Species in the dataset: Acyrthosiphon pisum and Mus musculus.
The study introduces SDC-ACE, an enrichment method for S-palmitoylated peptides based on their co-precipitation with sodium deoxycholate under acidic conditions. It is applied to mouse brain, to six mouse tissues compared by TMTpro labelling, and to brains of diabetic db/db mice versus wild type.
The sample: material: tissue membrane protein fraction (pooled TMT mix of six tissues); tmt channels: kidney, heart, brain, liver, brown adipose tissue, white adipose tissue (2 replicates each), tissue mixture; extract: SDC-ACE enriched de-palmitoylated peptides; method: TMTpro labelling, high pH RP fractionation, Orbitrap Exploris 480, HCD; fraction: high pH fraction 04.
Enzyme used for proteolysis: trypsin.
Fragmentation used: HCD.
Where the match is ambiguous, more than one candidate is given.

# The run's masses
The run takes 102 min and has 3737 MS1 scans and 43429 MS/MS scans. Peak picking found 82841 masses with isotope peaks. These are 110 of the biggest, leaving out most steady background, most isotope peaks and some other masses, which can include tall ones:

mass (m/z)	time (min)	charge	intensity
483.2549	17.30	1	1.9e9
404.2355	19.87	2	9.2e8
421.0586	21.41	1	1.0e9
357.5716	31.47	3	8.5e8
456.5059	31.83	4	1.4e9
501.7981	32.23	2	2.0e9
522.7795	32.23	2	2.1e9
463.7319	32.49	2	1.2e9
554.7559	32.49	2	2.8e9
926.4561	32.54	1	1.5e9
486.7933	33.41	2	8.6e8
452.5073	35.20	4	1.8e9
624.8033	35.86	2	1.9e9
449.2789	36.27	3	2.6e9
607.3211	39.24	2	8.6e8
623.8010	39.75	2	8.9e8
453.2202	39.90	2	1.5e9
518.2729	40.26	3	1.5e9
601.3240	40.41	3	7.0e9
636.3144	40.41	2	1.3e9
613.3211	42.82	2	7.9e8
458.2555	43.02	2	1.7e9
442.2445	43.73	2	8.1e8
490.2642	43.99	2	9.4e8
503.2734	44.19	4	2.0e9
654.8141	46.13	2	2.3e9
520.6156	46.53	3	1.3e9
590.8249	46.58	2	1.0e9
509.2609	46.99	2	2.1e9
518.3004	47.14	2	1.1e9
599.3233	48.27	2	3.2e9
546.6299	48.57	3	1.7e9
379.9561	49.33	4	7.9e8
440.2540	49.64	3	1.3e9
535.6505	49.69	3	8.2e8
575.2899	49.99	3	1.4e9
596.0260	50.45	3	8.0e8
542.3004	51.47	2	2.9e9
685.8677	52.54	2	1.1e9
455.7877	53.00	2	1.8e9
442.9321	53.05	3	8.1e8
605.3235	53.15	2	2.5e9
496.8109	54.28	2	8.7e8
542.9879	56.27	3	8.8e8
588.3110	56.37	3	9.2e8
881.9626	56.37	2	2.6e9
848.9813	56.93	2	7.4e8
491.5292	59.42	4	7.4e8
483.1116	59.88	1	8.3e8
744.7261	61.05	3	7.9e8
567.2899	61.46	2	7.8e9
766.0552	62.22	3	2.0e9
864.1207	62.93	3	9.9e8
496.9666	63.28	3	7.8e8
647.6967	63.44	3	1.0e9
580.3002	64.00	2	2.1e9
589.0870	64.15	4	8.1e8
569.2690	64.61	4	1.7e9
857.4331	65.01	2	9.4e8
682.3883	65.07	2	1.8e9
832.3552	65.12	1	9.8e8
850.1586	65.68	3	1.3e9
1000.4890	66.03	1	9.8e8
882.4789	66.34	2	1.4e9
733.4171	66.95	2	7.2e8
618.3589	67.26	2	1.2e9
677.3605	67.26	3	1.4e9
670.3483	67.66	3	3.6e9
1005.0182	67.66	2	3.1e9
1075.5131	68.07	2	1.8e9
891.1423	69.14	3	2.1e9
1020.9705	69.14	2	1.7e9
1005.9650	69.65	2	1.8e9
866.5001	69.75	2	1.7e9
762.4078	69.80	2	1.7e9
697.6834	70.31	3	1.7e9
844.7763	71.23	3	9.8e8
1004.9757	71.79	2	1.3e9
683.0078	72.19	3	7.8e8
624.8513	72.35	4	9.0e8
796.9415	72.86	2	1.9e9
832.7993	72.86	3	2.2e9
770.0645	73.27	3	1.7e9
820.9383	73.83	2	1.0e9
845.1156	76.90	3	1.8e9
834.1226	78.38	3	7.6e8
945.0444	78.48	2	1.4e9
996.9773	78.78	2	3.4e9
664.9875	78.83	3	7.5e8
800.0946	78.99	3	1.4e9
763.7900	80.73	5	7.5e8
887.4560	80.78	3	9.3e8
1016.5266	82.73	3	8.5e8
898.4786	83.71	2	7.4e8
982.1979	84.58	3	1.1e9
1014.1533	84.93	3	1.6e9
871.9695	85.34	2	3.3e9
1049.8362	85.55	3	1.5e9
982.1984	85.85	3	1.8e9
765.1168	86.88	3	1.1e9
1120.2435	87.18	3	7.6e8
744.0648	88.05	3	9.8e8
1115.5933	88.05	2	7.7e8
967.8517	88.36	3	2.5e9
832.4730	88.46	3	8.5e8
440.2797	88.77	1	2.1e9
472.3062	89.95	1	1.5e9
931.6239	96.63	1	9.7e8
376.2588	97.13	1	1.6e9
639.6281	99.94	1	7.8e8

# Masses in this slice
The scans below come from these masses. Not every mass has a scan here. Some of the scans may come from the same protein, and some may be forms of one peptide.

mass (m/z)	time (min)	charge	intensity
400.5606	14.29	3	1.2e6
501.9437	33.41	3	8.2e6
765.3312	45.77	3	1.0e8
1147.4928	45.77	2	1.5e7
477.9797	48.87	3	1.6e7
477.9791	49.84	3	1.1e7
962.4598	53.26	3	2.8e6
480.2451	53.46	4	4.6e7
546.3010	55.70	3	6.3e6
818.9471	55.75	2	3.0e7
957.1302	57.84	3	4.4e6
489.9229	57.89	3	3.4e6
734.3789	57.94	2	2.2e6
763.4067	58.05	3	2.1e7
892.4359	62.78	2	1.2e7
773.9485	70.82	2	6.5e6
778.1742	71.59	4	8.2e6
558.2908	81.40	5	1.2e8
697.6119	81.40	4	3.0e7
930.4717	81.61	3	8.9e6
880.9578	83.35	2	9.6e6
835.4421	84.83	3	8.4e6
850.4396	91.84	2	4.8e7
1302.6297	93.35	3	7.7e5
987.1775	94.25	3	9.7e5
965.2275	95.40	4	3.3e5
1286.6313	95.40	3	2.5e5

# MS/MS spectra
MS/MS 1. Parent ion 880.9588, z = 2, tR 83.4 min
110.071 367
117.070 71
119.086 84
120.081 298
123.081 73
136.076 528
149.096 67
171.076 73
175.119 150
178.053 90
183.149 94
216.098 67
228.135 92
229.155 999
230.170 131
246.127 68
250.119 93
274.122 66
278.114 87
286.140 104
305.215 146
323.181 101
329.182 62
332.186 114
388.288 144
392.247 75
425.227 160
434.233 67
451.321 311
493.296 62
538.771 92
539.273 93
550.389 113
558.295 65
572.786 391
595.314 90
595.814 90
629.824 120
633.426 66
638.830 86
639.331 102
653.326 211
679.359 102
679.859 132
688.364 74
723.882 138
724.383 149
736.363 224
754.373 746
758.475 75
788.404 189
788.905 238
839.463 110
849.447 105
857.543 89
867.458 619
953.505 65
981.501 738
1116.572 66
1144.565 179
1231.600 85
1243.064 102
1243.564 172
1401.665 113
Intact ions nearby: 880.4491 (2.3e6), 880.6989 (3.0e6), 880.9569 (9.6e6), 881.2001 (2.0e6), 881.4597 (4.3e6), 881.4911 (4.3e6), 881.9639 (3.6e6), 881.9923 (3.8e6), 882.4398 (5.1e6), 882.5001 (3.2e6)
Peak assignments: {"Imm-Y": 136.076, "internal-IN": 228.135, "y2": 229.155, "internal-NY-CO": 250.119, "internal-NY": 278.114, "whole tag": 305.215, "internal-TIN": 329.182, "b1": 392.247, "b2": 493.296, "b3": 653.326, "b4-H2O": 736.363, "b4": 754.373, "a5": 839.463, "b5-H2O": 849.447, "b5": 867.458, "a6": 953.505, "b6": 981.501, "a7": 1116.572, "b7": 1144.565, "b8": 1231.600, "b10-H2O": 1401.665}
Best hit: (+304.21)-STC(+57.02)TINYSTSLPL (confident, 99%)

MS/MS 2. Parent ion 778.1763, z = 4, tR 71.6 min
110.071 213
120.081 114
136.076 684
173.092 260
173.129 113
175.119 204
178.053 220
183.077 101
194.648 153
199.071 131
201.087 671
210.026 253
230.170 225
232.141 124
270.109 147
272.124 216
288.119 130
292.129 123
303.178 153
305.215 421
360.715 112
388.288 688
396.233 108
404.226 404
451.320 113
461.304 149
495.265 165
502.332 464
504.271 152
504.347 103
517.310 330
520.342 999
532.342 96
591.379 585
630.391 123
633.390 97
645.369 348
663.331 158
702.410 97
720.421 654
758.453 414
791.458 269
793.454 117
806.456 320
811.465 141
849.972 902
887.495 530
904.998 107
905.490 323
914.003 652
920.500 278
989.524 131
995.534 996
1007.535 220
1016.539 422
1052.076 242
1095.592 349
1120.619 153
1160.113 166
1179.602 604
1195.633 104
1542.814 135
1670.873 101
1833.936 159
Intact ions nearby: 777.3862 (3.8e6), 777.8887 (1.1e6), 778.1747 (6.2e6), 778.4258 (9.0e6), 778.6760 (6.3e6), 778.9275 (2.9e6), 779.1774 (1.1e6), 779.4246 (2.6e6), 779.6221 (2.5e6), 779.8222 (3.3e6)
Peak assignments: {"Imm-Y": 136.076, "internal-TA": 173.092, "y1": 175.119, "internal-AE-H2O": 183.077, "internal-AE": 201.087, "y2": 232.141, "internal-AES-H2O": 270.109, "internal-AEA": 272.124, "internal-AES": 288.119, "internal-YQ": 292.129, "y3": 303.178, "whole tag": 305.215, "b4++": 360.715, "b5++": 396.233, "y4": 404.226, "b7-H2O++": 495.265, "b2-H2O": 502.332, "b7++": 504.271, "internal-K(+304.21)A": 504.347, "y5": 517.310, "b2": 520.342, "b3": 591.379, "internal-K(+304.21)AE": 633.390, "y6": 645.369, "b4-H2O": 702.410, "b4": 720.421, "y7": 758.453, "b5": 791.458, "y11++": 806.456, "internal-YQSK(+304.21)": 811.465, "y12++": 849.972, "y8": 887.495, "y13-H2O++": 904.998, "y13-NH3++": 905.490, "y13++": 914.003, "b6": 920.500, "b7-H2O": 989.524, "y14++": 995.534, "b7": 1007.535, "y9": 1016.539, "y15++": 1052.076, "y16++": 1095.592, "b8": 1120.619, "y17++": 1160.113, "y10": 1179.602, "y18++": 1195.633}
Best hit: SK(+304.21)AEAESLYQSK(+304.21)YEELQITAGR (confident, 98%)

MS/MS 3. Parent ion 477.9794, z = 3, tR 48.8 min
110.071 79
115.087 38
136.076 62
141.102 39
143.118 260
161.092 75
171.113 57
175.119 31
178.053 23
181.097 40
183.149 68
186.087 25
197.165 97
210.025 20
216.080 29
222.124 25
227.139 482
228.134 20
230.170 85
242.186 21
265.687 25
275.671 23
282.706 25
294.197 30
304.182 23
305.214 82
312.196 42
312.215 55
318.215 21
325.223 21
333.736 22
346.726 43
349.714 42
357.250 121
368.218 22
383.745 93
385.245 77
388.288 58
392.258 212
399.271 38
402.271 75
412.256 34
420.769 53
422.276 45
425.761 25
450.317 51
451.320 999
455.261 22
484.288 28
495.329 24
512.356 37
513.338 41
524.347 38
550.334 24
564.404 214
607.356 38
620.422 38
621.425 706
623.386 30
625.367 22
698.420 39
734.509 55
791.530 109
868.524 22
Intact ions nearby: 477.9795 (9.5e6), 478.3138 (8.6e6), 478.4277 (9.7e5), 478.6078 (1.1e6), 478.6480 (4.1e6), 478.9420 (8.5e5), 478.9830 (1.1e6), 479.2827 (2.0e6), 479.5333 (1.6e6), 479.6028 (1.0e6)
Peak assignments: {"y2++": 282.706, "whole tag": 305.214, "y1": 451.320, "y2": 564.404, "b3": 698.420, "y4": 734.509, "b5": 868.524}
Best hit: (+304.21)-VFFGLLK(+304.21) (possible, 60%)

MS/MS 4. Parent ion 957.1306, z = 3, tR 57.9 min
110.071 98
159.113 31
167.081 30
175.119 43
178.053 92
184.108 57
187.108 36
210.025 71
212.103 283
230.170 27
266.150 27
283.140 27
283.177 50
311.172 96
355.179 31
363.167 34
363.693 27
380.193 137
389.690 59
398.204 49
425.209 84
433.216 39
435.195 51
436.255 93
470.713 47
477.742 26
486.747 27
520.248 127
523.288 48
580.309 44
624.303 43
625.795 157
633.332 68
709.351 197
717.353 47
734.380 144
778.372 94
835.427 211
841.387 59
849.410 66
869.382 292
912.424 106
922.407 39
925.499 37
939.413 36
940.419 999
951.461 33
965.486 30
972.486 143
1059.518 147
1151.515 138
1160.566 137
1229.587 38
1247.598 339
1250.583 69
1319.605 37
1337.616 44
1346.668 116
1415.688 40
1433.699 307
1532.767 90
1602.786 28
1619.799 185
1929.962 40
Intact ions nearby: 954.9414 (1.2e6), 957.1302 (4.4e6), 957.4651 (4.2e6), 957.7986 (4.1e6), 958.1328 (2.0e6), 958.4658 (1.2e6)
Peak assignments: {"Imm-H": 110.071, "internal-VS-CO": 159.113, "y1": 175.119, "internal-PN-CO": 184.108, "internal-VS": 187.108, "internal-PN": 212.103, "internal-APN": 283.140, "internal-PNV": 311.172, "internal-PNVS": 398.204, "y5": 433.216, "b1": 436.255, "y10-H2O++": 477.742, "y10++": 486.747, "y6": 520.248, "b2": 523.288, "b3": 580.309, "y13++": 624.303, "y7": 633.332, "b4": 709.351, "y15++": 717.353, "y8": 734.380, "y9": 835.427, "a5": 841.387, "b5": 869.382, "a6": 912.424, "b6-H2O": 922.407, "b6": 940.419, "precursor-NH3+++": 951.461, "y20++": 965.486, "y10": 972.486, "y11": 1059.518, "b8": 1151.515, "y12": 1160.566, "y13-H2O": 1229.587, "y13": 1247.598, "b9": 1250.583, "b10-H2O": 1319.605, "b10": 1337.616, "y14": 1346.668, "y15-H2O": 1415.688, "y15": 1433.699, "y16": 1532.767, "y17-NH3": 1602.786, "y17": 1619.799, "y20": 1929.962}
Best hit: (+304.21)-MSGEC(+57.02)APNVSVSVSTSHTTISGGGSR (confident, 99%)

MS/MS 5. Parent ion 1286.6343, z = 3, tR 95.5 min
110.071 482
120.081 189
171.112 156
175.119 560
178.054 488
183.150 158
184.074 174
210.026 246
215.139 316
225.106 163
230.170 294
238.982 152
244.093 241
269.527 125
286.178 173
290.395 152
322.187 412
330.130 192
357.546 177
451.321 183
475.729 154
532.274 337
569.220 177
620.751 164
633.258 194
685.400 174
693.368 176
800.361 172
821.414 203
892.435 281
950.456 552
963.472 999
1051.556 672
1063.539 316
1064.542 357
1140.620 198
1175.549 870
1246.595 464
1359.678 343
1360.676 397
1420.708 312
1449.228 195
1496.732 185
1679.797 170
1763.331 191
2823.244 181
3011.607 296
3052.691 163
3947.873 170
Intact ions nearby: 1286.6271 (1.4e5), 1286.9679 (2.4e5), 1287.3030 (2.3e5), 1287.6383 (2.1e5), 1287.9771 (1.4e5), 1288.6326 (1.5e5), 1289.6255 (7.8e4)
Peak assignments: {"Imm-H": 110.071, "Imm-F": 120.081, "internal-GL": 171.112, "y1": 175.119, "internal-NE": 244.093, "y2": 322.187, "internal-AEE": 330.130, "b4": 821.414, "y8": 892.435, "b5": 950.456, "y9": 963.472, "b6": 1063.539, "b6 13C": 1064.542, "y11": 1175.549, "y12": 1246.595, "y13": 1359.678, "y13 13C": 1360.676, "y14": 1496.732}
Best hit: (+304.21)-SWNEELLQDVC(+57.02)AGLAEELHLAPDAPGGMVEFR (probable, 90%)

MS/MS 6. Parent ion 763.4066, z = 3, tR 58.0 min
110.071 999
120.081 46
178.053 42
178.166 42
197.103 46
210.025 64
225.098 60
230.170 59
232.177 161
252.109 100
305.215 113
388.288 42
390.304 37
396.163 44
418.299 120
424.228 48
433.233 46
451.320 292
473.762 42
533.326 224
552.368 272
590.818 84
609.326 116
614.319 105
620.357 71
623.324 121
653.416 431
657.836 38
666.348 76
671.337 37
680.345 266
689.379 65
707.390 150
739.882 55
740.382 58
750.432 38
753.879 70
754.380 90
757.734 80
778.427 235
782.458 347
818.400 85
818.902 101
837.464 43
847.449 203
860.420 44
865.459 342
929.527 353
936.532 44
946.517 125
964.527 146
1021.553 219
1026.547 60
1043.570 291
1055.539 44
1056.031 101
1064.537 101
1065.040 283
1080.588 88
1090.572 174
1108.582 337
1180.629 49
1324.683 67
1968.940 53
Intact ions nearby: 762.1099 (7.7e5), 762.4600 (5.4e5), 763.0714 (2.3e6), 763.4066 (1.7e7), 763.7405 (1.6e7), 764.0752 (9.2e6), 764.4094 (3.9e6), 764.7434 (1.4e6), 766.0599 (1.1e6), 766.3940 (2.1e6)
Peak assignments: {"Imm-H": 110.071, "Imm-F": 120.081, "internal-SH-CO": 197.103, "internal-SH": 225.098, "internal-HN": 252.109, "whole tag": 305.215, "a1": 390.304, "internal-GSHN": 396.163, "b1": 418.299, "y1": 451.320, "b2": 533.326, "y2": 552.368, "y7++": 590.818, "b10-H2O++": 614.319, "b3": 620.357, "b10++": 623.324, "y3": 653.416, "b11-H2O++": 671.337, "b11++": 680.345, "b4-H2O": 689.379, "b4": 707.390, "a5": 750.432, "b12++": 753.879, "b12++ 13C": 754.380, "precursor-NH3+++": 757.734, "b5": 778.427, "y4": 782.458, "b13++": 818.400, "b13++ 13C": 818.902, "a6": 837.464, "b6-H2O": 847.449, "b6": 865.459, "y5": 929.527, "a7": 936.532, "b7-H2O": 946.517, "b7": 964.527, "b8": 1021.553, "y6-NH3": 1026.547, "y6": 1043.570, "a9": 1080.588, "b9-H2O": 1090.572, "b9": 1108.582, "y7": 1180.629, "y9": 1324.683}
Best hit: (+304.21)-LDSSASVGSHNFETTK(+304.21) (confident, 99%)

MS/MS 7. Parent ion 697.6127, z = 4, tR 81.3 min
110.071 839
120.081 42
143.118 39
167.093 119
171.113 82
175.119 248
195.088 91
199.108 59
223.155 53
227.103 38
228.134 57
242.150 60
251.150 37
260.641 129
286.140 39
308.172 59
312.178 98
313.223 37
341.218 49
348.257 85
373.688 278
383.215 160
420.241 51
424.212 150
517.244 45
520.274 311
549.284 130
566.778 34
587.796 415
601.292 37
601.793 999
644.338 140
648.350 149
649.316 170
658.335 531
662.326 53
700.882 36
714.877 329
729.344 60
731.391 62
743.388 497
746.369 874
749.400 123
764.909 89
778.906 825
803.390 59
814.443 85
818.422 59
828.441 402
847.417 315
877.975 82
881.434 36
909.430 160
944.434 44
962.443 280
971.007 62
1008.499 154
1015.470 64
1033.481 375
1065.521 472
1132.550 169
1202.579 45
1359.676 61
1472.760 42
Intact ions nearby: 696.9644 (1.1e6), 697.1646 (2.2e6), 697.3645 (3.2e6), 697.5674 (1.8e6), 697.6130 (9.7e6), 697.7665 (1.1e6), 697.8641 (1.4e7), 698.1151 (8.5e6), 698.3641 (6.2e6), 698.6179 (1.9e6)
Peak assignments: {"Imm-H": 110.071, "internal-IG-CO": 143.118, "internal-GH-CO": 167.093, "internal-IG": 171.113, "y1": 175.119, "internal-GH": 195.088, "internal-TP": 199.108, "internal-HI-CO": 223.155, "internal-PE": 227.103, "internal-GAV": 228.134, "internal-IGA": 242.150, "internal-HI": 251.150, "y4++": 260.641, "internal-VAD": 286.140, "internal-GHI": 308.172, "y2": 312.178, "internal-IGAV": 341.218, "y6++": 373.688, "y3": 383.215, "b1": 420.241, "y7++": 424.212, "y9++": 517.244, "y4": 520.274, "b2": 549.284, "y10++": 566.778, "b8++": 601.793, "b3": 648.350, "y5": 649.316, "b9++": 658.335, "b10++": 714.877, "y6-NH3": 729.344, "b4-H2O": 731.391, "b11++": 743.388, "y6": 746.369, "b4": 749.400, "b12++": 778.906, "b13++": 828.441, "y7": 847.417, "b14++": 877.975, "a5": 881.434, "b5": 909.430, "y8-H2O": 944.434, "y8": 962.443, "b16++": 971.007, "b6": 1008.499, "y9-H2O": 1015.470, "y9": 1033.481, "b7": 1065.521, "y10": 1132.550, "b8": 1202.579, "y13": 1359.676, "y14": 1472.760}
Best hit: (+304.21)-DEVTC(+57.02)VGHIIGAVVADTPEHAHR (confident, 99%)

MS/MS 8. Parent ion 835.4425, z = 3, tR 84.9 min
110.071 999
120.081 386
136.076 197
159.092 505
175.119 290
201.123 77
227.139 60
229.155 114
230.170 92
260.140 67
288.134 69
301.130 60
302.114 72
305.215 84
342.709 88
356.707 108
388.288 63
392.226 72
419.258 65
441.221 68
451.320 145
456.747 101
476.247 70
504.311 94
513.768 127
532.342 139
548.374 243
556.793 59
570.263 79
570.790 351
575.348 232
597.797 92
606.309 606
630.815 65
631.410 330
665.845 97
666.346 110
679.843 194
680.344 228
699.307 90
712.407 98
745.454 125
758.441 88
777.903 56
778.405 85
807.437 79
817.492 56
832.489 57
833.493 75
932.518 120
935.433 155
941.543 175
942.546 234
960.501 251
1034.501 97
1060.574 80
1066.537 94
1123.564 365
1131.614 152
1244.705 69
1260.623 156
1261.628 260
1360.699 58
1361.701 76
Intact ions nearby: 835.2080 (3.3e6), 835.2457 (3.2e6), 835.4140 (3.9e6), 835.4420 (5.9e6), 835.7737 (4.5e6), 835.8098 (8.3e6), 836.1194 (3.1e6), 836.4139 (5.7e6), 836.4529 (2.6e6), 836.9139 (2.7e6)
Peak assignments: {"Imm-H": 110.071, "Imm-Y": 136.076, "Imm-W": 159.092, "y1": 175.119, "internal-HY": 301.130, "internal-WN(+0.98)": 302.114, "whole tag": 305.215, "b1": 419.258, "b2": 532.342, "y10++": 630.815, "b3": 631.410, "y6": 758.441, "y14-H2O++": 777.903, "y14-H2O++ 13C": 778.405, "b4": 817.492, "b5": 932.518, "y8": 960.501, "b7": 1060.574, "y9": 1123.564, "b8": 1131.614, "b9": 1244.705, "y10": 1260.623}
Best hit: (+304.21)-NLVWN(+0.98)AGALHYSDEVEIIR (confident, 99%)

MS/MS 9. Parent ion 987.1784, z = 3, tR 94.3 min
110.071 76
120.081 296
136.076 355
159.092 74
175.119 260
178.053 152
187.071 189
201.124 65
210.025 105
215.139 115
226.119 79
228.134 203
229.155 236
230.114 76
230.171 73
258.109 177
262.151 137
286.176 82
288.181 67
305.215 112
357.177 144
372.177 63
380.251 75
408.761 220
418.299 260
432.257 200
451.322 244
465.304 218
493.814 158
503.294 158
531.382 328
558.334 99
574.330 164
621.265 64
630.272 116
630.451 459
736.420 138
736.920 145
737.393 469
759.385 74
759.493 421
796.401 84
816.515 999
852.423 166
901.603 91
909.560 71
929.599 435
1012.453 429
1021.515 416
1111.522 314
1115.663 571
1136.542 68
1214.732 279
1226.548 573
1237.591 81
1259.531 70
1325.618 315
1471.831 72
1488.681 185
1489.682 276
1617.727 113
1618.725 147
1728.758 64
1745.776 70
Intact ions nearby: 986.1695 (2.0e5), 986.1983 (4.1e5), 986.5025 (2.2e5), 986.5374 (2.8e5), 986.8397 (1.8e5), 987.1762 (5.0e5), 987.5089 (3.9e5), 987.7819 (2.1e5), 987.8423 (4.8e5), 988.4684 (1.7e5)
Peak assignments: {"Imm-Y": 136.076, "y1": 175.119, "internal-EG": 187.071, "internal-LS": 201.124, "internal-VQ": 228.134, "internal-QE-CO": 230.114, "internal-QE": 258.109, "y2": 262.151, "whole tag": 305.215, "internal-EVQ": 357.177, "b1": 418.299, "y4": 432.257, "y5": 503.294, "b2": 531.382, "y6": 574.330, "b3": 630.451, "y7": 737.393, "b4": 759.493, "b5": 816.515, "y8": 852.423, "a6": 901.603, "b6": 929.599, "y9": 1012.453, "y10": 1111.522, "b8": 1115.663, "b9": 1214.732, "y11": 1226.548, "y12": 1325.618, "b11": 1471.831, "y13": 1488.681, "y13 13C": 1489.682, "y14": 1617.727, "y14 13C": 1618.725, "y15-NH3": 1728.758, "y15": 1745.776}
Best hit: (+304.21)-ILVEGIGEVQEYVDVC(+57.02)DYAAGLSR (confident, 99%)

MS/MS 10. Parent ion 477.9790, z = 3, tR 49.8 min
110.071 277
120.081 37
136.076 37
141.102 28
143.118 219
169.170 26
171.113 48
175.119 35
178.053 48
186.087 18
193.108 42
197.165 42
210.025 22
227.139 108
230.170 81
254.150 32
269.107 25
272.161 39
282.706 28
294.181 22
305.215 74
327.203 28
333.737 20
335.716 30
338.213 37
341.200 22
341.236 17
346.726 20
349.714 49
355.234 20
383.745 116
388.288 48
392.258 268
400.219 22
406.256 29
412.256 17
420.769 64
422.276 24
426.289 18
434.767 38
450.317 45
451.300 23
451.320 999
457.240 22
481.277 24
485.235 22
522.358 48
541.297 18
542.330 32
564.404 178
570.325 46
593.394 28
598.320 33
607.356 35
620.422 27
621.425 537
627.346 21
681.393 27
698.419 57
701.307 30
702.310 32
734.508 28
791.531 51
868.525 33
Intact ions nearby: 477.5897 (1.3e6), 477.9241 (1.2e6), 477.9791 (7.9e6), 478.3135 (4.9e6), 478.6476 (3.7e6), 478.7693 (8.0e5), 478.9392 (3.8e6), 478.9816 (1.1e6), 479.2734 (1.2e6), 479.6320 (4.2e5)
Peak assignments: {"Imm-F": 120.081, "y2++": 282.706, "whole tag": 305.215, "y1": 451.320, "y2": 564.404, "b3": 698.419, "y4": 734.508, "b5": 868.525}
Best hit: (+304.21)-VFFGLLK(+304.21) (possible, 40%) or QK(+304.21)HLGLK(+304.21) (unlikely, 20%)

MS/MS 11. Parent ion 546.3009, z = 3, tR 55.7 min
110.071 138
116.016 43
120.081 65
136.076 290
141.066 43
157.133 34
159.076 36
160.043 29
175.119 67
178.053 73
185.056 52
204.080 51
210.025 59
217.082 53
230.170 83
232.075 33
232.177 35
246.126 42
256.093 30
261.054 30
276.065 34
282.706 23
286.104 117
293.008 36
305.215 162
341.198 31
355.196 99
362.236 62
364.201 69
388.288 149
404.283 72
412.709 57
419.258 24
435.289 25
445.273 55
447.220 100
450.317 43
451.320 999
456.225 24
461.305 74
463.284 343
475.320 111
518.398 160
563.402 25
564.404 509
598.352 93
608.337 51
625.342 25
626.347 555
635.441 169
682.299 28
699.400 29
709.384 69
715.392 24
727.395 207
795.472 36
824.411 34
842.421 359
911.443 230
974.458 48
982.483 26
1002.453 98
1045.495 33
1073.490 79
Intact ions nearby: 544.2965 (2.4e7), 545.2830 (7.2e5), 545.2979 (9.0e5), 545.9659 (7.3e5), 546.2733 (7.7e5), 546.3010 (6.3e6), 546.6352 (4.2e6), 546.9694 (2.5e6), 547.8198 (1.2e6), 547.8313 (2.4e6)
Peak assignments: {"Imm-Y": 136.076, "internal-C(+57.02)A-CO": 204.080, "internal-TD": 217.082, "internal-C(+57.02)A": 232.075, "internal-DC(+57.02)": 276.065, "y2++": 282.706, "whole tag": 305.215, "b1": 362.236, "a2": 435.289, "b2-H2O": 445.273, "y1": 451.320, "b2": 463.284, "y2": 564.404, "a3": 598.352, "b3-H2O": 608.337, "b3": 626.347, "y3": 635.441, "a4": 699.400, "b4-H2O": 709.384, "b4": 727.395, "y4": 795.472, "b5-H2O": 824.411, "b5": 842.421, "a6": 974.458, "b6": 1002.453, "a7": 1045.495, "b7": 1073.490}
Best hit: (+304.21)-GTYTDC(+57.02)AIK(+304.21) (confident, 99%)

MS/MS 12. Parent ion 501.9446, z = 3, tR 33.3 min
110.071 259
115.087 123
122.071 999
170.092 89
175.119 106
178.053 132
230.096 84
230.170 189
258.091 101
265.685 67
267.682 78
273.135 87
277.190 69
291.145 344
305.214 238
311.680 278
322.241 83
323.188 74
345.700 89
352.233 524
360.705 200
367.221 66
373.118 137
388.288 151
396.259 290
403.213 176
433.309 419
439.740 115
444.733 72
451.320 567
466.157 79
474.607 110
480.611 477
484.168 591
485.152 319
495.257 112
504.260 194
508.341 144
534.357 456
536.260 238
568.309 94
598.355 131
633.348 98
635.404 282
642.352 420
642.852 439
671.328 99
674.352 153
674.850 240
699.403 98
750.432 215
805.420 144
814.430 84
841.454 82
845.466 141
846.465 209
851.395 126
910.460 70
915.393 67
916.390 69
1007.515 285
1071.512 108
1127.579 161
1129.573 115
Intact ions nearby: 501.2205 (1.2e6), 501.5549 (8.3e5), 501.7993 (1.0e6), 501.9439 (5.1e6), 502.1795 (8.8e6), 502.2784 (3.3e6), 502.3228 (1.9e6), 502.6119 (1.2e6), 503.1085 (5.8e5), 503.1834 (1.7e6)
Peak assignments: {"b2++": 265.685, "whole tag": 305.214, "b3++": 345.700, "b4++": 403.213, "b1": 433.309, "b5-H2O++": 444.733, "y1": 451.320, "precursor-CH4SO+++": 480.611, "y6-CH4SO++": 504.260, "y2-CH4SO": 534.357, "y6++": 536.260, "y2": 598.355, "y3-CH4SO": 635.404, "y3": 699.403, "y4-CH4SO": 750.432, "b4": 805.420, "y4": 814.430, "y5-CH4SO": 910.460, "y6-CH4SO": 1007.515, "y6": 1071.512}
Best hit: (+304.21)-KPC(+57.02)DTM(+15.99)K(+304.21) (probable, 90%)

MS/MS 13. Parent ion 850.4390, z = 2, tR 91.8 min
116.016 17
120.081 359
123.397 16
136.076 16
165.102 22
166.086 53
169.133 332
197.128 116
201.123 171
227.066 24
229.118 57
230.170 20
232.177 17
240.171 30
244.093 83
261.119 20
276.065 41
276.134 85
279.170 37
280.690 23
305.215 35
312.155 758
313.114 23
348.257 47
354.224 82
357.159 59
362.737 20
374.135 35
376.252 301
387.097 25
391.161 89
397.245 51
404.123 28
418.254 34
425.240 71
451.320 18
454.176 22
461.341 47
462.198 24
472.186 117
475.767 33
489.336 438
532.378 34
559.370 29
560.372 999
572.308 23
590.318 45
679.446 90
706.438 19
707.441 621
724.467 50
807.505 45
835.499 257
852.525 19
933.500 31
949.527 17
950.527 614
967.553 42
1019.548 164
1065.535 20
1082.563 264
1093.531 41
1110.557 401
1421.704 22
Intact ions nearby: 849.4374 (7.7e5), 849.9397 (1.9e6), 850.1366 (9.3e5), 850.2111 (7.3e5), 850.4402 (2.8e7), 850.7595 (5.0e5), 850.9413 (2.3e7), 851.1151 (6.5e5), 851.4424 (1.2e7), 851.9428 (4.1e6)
Peak assignments: {"Imm-F": 120.081, "y1": 166.086, "internal-PV-CO": 169.133, "internal-PV": 197.128, "internal-DL-CO": 201.123, "internal-DL": 229.118, "internal-QD": 244.093, "internal-DC(+57.02)": 276.065, "internal-FQ": 276.134, "y2": 279.170, "whole tag": 305.215, "internal-PVD": 312.155, "a1": 348.257, "internal-C(+57.02)PV": 357.159, "b1": 376.252, "internal-FQD": 391.161, "internal-QDC(+57.02)": 404.123, "internal-PVDL": 425.240, "a2": 461.341, "internal-AFQD": 462.198, "internal-DC(+57.02)PV": 472.186, "b2": 489.336, "a3": 532.378, "b3": 560.372, "y5-H2O": 572.308, "y5": 590.318, "a4": 679.446, "b4": 707.441, "a5": 807.505, "b5": 835.499, "b6-NH3": 933.500, "b6": 950.527, "a7": 1082.563, "b7-NH3": 1093.531, "b7": 1110.557, "b10": 1421.704}
Best hit: (+304.21)-AIAFQDC(+57.02)PVDLF (confident, 99%)

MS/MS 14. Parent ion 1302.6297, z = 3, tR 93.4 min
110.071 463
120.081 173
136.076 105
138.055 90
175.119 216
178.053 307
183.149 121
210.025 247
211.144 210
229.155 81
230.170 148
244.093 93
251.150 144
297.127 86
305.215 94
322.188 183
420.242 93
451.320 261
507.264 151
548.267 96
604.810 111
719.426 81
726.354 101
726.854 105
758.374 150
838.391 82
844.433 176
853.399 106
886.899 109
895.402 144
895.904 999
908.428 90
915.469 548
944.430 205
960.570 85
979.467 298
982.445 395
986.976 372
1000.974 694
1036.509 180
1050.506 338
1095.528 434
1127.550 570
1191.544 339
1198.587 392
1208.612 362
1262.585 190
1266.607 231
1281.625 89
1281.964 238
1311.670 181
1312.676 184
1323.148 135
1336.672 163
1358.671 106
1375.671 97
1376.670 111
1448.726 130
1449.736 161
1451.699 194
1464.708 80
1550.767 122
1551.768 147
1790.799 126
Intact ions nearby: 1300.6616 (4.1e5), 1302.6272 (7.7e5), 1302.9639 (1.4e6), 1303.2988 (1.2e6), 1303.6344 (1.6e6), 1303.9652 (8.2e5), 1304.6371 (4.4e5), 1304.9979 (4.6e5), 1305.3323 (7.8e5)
Peak assignments: {"Imm-H": 110.071, "Imm-F": 120.081, "y1": 175.119, "whole tag": 305.215, "y2": 322.188, "b4": 853.399, "y8": 908.428, "y9": 979.467, "b5": 982.445, "b6": 1095.528, "y11": 1191.544, "b7": 1208.612, "y12": 1262.585, "b8": 1336.672, "y13": 1375.671, "y13 13C": 1376.670, "b9": 1451.699, "b10": 1550.767, "b10 13C": 1551.768}
Best hit: (+304.21)-SW(+31.99)NEELLQDVC(+57.02)AGLAEELHLAPDAP(+15.99)GGMVEFR (unlikely, 25%) or (+304.21)-SW(+31.99)NEELLQDVC(+57.02)AGLAEELHLAPDAPGGM(+15.99)VEFR (unlikely, 15%)

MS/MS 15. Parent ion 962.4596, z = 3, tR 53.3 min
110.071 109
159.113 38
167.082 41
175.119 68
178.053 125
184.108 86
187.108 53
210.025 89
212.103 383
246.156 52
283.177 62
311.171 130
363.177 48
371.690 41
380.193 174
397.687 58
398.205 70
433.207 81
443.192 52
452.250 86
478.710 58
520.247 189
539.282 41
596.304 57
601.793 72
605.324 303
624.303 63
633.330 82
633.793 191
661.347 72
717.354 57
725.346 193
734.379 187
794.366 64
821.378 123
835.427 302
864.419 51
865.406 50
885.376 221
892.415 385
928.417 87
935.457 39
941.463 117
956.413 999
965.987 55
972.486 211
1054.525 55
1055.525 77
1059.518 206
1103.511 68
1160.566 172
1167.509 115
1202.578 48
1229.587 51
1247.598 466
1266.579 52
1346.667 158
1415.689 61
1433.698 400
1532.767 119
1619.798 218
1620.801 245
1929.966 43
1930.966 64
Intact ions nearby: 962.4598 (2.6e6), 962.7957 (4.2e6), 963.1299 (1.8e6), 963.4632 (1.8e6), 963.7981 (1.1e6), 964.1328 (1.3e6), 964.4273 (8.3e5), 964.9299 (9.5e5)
Compared with scan 4, this peptide measures about 15.99 Da heavier. Shared peaks include that scan's y13, y13++, y14, y15, y15++, y16, y17 and y20. Shifted by that mass: that scan's b1 to 452.250, b2 to 539.282, b3 to 596.304, b4 to 725.346, b5 to 885.376.
Peak assignments: {"Imm-H": 110.071, "internal-VS-CO": 159.113, "y1": 175.119, "internal-PN-CO": 184.108, "internal-VS": 187.108, "internal-PN": 212.103, "internal-PNV": 311.171, "internal-PNVS": 398.205, "b1": 452.250, "y6": 520.247, "b2": 539.282, "b3": 596.304, "y13++": 624.303, "y7": 633.330, "b4-CH4SO": 661.347, "y15++": 717.354, "b4": 725.346, "y8": 734.379, "b5-CH4SO": 821.378, "y9": 835.427, "b5": 885.376, "b6-CH4SO": 892.415, "a6": 928.417, "b6": 956.413, "y10": 972.486, "y11": 1059.518, "b8-CH4SO": 1103.511, "y12": 1160.566, "b8": 1167.509, "b9-CH4SO": 1202.578, "y13-H2O": 1229.587, "y13": 1247.598, "b9": 1266.579, "y14": 1346.667, "y15-H2O": 1415.689, "y15": 1433.698, "y16": 1532.767, "y17": 1619.798, "y17 13C": 1620.801, "y20": 1929.966, "y20 13C": 1930.966}
Best hit: (+304.21)-M(+15.99)SGEC(+57.02)APNVSVSVSTSHTTISGGGSR (confident, 99%)

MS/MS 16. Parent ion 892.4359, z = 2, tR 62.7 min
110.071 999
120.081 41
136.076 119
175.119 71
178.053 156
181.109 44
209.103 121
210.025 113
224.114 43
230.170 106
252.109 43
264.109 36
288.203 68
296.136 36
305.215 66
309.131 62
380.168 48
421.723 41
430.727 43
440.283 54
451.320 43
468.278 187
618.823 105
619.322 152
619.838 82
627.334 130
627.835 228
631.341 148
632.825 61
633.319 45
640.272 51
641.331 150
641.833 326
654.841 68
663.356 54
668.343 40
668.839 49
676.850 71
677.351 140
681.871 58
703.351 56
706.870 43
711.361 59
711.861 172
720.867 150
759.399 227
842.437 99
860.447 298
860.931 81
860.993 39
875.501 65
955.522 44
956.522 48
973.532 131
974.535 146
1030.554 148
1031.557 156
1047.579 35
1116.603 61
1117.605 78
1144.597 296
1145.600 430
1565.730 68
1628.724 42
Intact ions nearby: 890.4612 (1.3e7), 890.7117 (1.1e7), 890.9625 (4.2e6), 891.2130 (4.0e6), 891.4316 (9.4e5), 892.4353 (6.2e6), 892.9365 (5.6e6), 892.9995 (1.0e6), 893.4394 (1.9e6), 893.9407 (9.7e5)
Peak assignments: {"Imm-H": 110.071, "Imm-Y": 136.076, "internal-HA-CO": 181.109, "internal-HA": 209.103, "internal-NH-CO": 224.114, "internal-NH": 252.109, "internal-HAS": 296.136, "whole tag": 305.215, "internal-GNH": 309.131, "internal-GNHA": 380.168, "a1": 440.283, "b1": 468.278, "b2": 631.341, "y5": 640.272, "b8++": 641.331, "b9-NH3++": 668.343, "b9-NH3++ 13C": 668.839, "b9++": 676.850, "b10-H2O++": 711.361, "b3": 759.399, "b4-H2O": 842.437, "b4": 860.447, "b5-H2O": 955.522, "b5-H2O 13C": 956.522, "b5": 973.532, "b5 13C": 974.535, "b6": 1030.554, "b6 13C": 1031.557, "a7": 1116.603, "a7 13C": 1117.605, "b7": 1144.597}
Best hit: (+304.21)-YYQTIGNHASYY (confident, 99%)

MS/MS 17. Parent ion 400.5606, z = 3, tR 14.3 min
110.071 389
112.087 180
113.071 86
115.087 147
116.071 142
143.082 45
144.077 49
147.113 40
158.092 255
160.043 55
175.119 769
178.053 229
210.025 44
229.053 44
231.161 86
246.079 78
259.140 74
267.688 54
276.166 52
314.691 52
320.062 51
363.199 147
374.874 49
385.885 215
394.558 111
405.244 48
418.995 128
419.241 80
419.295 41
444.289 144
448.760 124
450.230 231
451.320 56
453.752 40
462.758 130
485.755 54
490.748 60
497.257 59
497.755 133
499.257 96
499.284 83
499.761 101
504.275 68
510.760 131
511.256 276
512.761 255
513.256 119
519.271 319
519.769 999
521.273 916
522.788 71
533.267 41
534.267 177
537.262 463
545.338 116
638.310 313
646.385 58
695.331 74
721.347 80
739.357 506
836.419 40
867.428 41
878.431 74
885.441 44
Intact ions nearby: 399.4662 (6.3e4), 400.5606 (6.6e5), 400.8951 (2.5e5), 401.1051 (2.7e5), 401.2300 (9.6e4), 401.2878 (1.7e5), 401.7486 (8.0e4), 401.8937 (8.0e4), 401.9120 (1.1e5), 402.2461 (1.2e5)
Peak assignments: {"Imm-R-NH3": 112.087, "y1-NH3": 158.092, "y1": 175.119, "b1++": 231.161, "y2-NH3": 259.140, "y2": 276.166, "y3": 363.199, "precursor-H2O+++": 394.558, "b5++": 419.241, "y4": 450.230, "b6-H2O++": 453.752, "b6++": 462.758, "b7-H2O++": 504.275, "y5": 537.262, "b2-NH3": 545.338, "y6": 638.310, "b3-NH3": 646.385, "y7-H2O": 721.347, "y7": 739.357}
Best hit: (+304.21)-RTTSSSTR (confident, 99%)

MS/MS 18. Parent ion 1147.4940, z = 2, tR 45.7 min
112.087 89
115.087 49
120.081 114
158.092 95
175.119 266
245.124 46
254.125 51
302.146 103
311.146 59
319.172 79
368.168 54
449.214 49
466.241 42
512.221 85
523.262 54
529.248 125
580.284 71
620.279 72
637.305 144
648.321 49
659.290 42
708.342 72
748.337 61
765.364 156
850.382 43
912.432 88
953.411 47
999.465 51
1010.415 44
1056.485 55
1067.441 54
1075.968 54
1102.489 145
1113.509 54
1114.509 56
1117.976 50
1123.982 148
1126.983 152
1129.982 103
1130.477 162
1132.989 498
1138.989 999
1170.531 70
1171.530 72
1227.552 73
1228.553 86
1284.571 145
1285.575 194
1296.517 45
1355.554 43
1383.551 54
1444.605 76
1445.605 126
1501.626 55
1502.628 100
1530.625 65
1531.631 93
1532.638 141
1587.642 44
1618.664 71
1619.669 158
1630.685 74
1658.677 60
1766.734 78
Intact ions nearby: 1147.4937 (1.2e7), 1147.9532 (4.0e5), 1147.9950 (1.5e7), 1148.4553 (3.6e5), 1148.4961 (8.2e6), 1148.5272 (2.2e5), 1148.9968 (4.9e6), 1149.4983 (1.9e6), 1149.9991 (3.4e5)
Peak assignments: {"Imm-R-NH3": 112.087, "Imm-F": 120.081, "y1-NH3": 158.092, "y1": 175.119, "y2-NH3": 245.124, "y3-NH3": 302.146, "y3": 319.172, "y4-NH3": 449.214, "y4": 466.241, "b7-NH3": 512.221, "y5": 523.262, "b7": 529.248, "y6": 580.284, "y7-NH3": 620.279, "y7": 637.305, "b8-NH3": 659.290, "y8": 708.342, "y9-NH3": 748.337, "y9": 765.364, "b10": 850.382, "y10": 912.432, "y11": 999.465, "b11": 1010.415, "y12": 1056.485, "b12": 1067.441, "y13": 1113.509, "y13 13C": 1114.509, "precursor-NH3++": 1138.989, "y14": 1170.531, "y14 13C": 1171.530, "y15": 1227.552, "y15 13C": 1228.553, "y16": 1284.571, "y16 13C": 1285.575, "y17": 1444.605, "y17 13C": 1445.605, "y18": 1531.631, "y18 13C": 1532.638, "y19": 1618.664}
Best hit: SGGGGGRFSSC(+57.02)GGGGGSFGAGGGFGSR (confident, 99%)

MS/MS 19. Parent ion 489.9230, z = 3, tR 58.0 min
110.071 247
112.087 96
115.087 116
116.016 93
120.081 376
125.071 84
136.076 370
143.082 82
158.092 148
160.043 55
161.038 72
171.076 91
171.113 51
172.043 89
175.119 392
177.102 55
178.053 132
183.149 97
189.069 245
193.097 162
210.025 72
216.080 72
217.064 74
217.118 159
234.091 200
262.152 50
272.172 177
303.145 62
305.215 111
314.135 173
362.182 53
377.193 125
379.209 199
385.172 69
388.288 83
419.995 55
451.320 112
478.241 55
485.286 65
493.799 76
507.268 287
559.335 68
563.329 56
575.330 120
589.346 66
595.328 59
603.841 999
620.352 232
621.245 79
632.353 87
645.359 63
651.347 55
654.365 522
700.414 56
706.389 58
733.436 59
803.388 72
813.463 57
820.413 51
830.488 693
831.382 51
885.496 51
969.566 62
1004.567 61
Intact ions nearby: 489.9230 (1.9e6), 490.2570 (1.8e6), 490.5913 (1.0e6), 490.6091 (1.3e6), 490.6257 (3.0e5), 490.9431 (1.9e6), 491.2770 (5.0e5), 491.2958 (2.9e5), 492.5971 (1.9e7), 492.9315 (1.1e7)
Peak assignments: {"Imm-R-NH3": 112.087, "Imm-F": 120.081, "Imm-Y": 136.076, "y1-NH3": 158.092, "y1": 175.119, "a2": 234.091, "y3-NH3": 362.182, "internal-GYR": 377.193, "y3": 379.209, "internal-TGYR": 478.241, "y8-NH3++": 485.286, "y8++": 493.799, "y4": 507.268, "y9++": 575.330, "y10-NH3++": 595.328, "y10++": 603.841, "y5": 620.352, "b5-NH3": 621.245, "y11-H2O++": 645.359, "y11++": 654.365, "y6": 733.436, "y7-NH3": 813.463, "y7": 830.488, "b7-NH3": 831.382, "y8-NH3": 969.566}
Best hit: C(+57.02)TGYRPILQGFR (confident, 99%)

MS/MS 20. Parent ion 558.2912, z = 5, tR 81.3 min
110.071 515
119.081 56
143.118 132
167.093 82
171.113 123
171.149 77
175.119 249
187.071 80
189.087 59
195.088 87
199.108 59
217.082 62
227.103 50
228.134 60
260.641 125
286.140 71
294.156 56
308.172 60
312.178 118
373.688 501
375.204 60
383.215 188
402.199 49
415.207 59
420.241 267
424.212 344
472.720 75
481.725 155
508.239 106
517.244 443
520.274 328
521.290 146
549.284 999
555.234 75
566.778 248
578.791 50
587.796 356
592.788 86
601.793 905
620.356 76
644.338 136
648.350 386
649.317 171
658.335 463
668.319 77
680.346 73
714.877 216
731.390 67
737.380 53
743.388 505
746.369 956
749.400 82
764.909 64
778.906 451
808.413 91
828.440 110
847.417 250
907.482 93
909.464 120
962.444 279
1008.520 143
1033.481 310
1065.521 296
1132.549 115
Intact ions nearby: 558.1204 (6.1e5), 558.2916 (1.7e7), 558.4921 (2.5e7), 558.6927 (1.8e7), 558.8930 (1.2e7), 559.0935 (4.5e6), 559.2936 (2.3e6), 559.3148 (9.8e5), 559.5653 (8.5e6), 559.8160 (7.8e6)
The same neutral mass as scan 7, in a different charge state and at about the same time. The peaks in common include scan 7's y6++, y7, y7++, y8, y9, y9++, y10 and y10++.
Peak assignments: {"Imm-H": 110.071, "internal-IG-CO": 143.118, "internal-GH-CO": 167.093, "internal-IG": 171.113, "y1": 175.119, "internal-AD": 187.071, "internal-DT-CO": 189.087, "internal-GH": 195.088, "internal-TP": 199.108, "internal-DT": 217.082, "internal-PE": 227.103, "internal-GAV": 228.134, "y4++": 260.641, "internal-VAD": 286.140, "internal-VGH": 294.156, "internal-GHI": 308.172, "y2": 312.178, "y6++": 373.688, "y3": 383.215, "y7-H2O++": 415.207, "b1": 420.241, "y7++": 424.212, "y8-H2O++": 472.720, "y8++": 481.725, "y9-H2O++": 508.239, "y9++": 517.244, "y4": 520.274, "a2": 521.290, "b2": 549.284, "y10++": 566.778, "b8-H2O++": 592.788, "b8++": 601.793, "a3": 620.356, "b3": 648.350, "y5": 649.317, "b9++": 658.335, "y13++": 680.346, "b10++": 714.877, "b4-H2O": 731.390, "b11++": 743.388, "y6": 746.369, "b4": 749.400, "b12++": 778.906, "b13++": 828.440, "y7": 847.417, "y8": 962.444, "y9": 1033.481, "b7": 1065.521, "y10": 1132.549}
Best hit: (+304.21)-DEVTC(+57.02)VGHIIGAVVADTPEHAHR (confident, 99%)

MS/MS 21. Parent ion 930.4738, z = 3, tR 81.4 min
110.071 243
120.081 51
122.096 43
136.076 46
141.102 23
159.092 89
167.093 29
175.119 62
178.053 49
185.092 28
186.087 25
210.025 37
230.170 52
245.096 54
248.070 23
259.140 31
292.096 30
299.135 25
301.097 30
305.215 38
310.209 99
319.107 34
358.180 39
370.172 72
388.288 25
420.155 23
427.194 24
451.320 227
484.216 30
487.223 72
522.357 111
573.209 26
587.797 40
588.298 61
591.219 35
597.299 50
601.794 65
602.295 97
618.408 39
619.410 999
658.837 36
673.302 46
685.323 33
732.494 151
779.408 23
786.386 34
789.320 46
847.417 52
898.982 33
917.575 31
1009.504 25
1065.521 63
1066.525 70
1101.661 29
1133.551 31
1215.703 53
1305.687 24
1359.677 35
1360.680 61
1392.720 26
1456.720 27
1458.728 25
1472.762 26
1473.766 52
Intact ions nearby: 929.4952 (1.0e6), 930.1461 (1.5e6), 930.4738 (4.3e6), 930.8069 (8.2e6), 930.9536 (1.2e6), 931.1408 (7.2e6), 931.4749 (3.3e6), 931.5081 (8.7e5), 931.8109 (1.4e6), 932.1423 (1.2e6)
Peak assignments: {"Imm-H": 110.071, "y1": 175.119, "whole tag": 305.215, "b8++": 601.794, "b8++ 13C": 602.295, "y7": 847.417, "b7": 1065.521, "b7 13C": 1066.525, "y13": 1359.677, "y13 13C": 1360.680, "y14": 1472.762, "y14 13C": 1473.766}
Best hit: (+304.21)-DEVTC(+57.02)VGHIIGAVVADTPEHAHR selected as M+2 (possible, 60%)

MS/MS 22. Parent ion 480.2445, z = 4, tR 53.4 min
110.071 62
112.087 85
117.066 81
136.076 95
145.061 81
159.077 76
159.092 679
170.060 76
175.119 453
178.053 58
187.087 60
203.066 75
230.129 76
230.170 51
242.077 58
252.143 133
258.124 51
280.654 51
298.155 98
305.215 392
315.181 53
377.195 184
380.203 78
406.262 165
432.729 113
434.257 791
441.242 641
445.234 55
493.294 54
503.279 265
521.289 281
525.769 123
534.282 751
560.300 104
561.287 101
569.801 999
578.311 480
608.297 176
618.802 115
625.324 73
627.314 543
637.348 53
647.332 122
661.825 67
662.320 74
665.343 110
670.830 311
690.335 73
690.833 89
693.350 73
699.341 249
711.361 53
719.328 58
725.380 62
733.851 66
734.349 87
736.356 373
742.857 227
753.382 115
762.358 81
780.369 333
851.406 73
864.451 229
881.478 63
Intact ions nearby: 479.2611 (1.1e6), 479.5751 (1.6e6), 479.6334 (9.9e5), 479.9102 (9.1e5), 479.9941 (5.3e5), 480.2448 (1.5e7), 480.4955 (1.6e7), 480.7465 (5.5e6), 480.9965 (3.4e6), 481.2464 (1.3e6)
Peak assignments: {"Imm-R-NH3": 112.087, "Imm-Y": 136.076, "Imm-W": 159.092, "y1": 175.119, "whole tag": 305.215, "y5++": 377.195, "y3-NH3": 445.234, "y4-NH3": 608.297, "y4": 625.324, "y5-NH3": 736.356, "y5": 753.382}
Best hit: ESGSDAWK(+304.21)QYMRR (possible, 60%)

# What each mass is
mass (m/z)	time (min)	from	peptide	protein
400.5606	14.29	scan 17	(+304.21)-RTTSSSTR	KRT1 of Homo sapiens (or a close relative), a contaminant
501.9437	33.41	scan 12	(+304.21)-KPC(+57.02)DTM(+15.99)K(+304.21)	Gria2 (or a close relative)
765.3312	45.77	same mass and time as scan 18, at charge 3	SGGGGGRFSSC(+57.02)GGGGGSFGAGGGFGSR	KRT1 of Homo sapiens (or a close relative), a contaminant
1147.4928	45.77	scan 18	SGGGGGRFSSC(+57.02)GGGGGSFGAGGGFGSR	KRT1 of Homo sapiens (or a close relative), a contaminant
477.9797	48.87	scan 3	(+304.21)-VFFGLLK(+304.21) (uncertain)	-
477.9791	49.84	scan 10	(+304.21)-VFFGLLK(+304.21) (only a guess)	-
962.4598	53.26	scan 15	(+304.21)-M(+15.99)SGEC(+57.02)APNVSVSVSTSHTTISGGGSR	KRT1 of Homo sapiens (or a close relative), a contaminant
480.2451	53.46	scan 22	ESGSDAWK(+304.21)QYMRR (uncertain)	Aldh7a1, if the peptide is right
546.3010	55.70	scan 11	(+304.21)-GTYTDC(+57.02)AIK(+304.21)	Col6a1
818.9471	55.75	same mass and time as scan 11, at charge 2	(+304.21)-GTYTDC(+57.02)AIK(+304.21)	Col6a1
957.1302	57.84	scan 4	(+304.21)-MSGEC(+57.02)APNVSVSVSTSHTTISGGGSR	KRT1 of Homo sapiens (or a close relative), a contaminant
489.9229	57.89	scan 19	C(+57.02)TGYRPILQGFR	Xdh
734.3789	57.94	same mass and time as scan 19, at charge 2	C(+57.02)TGYRPILQGFR	Xdh
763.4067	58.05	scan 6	(+304.21)-LDSSASVGSHNFETTK(+304.21)	Col6a1
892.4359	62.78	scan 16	(+304.21)-YYQTIGNHASYY	Psmd13
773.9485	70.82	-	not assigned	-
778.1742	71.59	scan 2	SK(+304.21)AEAESLYQSK(+304.21)YEELQITAGR	KRT1 of Homo sapiens (or a close relative), a contaminant
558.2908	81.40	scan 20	(+304.21)-DEVTC(+57.02)VGHIIGAVVADTPEHAHR	Xdh
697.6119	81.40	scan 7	(+304.21)-DEVTC(+57.02)VGHIIGAVVADTPEHAHR	Xdh
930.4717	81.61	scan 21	(+304.21)-DEVTC(+57.02)VGHIIGAVVADTPEHAHR selected as M+2 (uncertain)	Xdh, if the peptide is right
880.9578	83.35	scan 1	(+304.21)-STC(+57.02)TINYSTSLPL	Aldh7a1
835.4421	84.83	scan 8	(+304.21)-NLVWN(+0.98)AGALHYSDEVEIIR	Col6a1
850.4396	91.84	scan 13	(+304.21)-AIAFQDC(+57.02)PVDLF	Col6a1
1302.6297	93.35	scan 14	(+304.21)-SW(+31.99)NEELLQDVC(+57.02)AGLAEELHLAPDAP(+15.99)GGMVEFR (only a guess)	Xdh, if the peptide is right
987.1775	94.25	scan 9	(+304.21)-ILVEGIGEVQEYVDVC(+57.02)DYAAGLSR	Aldh7a1
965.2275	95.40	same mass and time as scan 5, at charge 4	(+304.21)-SWNEELLQDVC(+57.02)AGLAEELHLAPDAPGGMVEFR	Xdh
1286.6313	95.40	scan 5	(+304.21)-SWNEELLQDVC(+57.02)AGLAEELHLAPDAPGGMVEFR	Xdh

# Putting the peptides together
- Scans 1 and 9: 2 peptides of Alpha-aminoadipic semialdehyde dehydrogenase (Aldh7a1, Q9DBF1). These scans cover residues 139-162 and 520-532 of its 539 residues. Scan 22 may belong here too.
- Scans 2, 4, 15, 17 and 18: 4 peptides of Keratin, type II cytoskeletal 1 (KRT1, P04264, Homo sapiens), a common contaminant. These scans cover residues 30-37, 39-65, 365-386 and 493-518 of its 644 residues.
- Scans 5, 7, 19 and 20: 3 peptides of Xanthine dehydrogenase/oxidase (Xdh, Q00519). These scans cover residues 152-163, 479-510 and 661-683 of its 1335 residues. Scans 14 and 21 may belong here too.
- Scans 6, 8, 11 and 13: 4 peptides of Collagen alpha-1(VI) chain (Col6a1, Q04857). These scans cover residues 27-38, 82-100, 125-133 and 831-846 of its 1025 residues.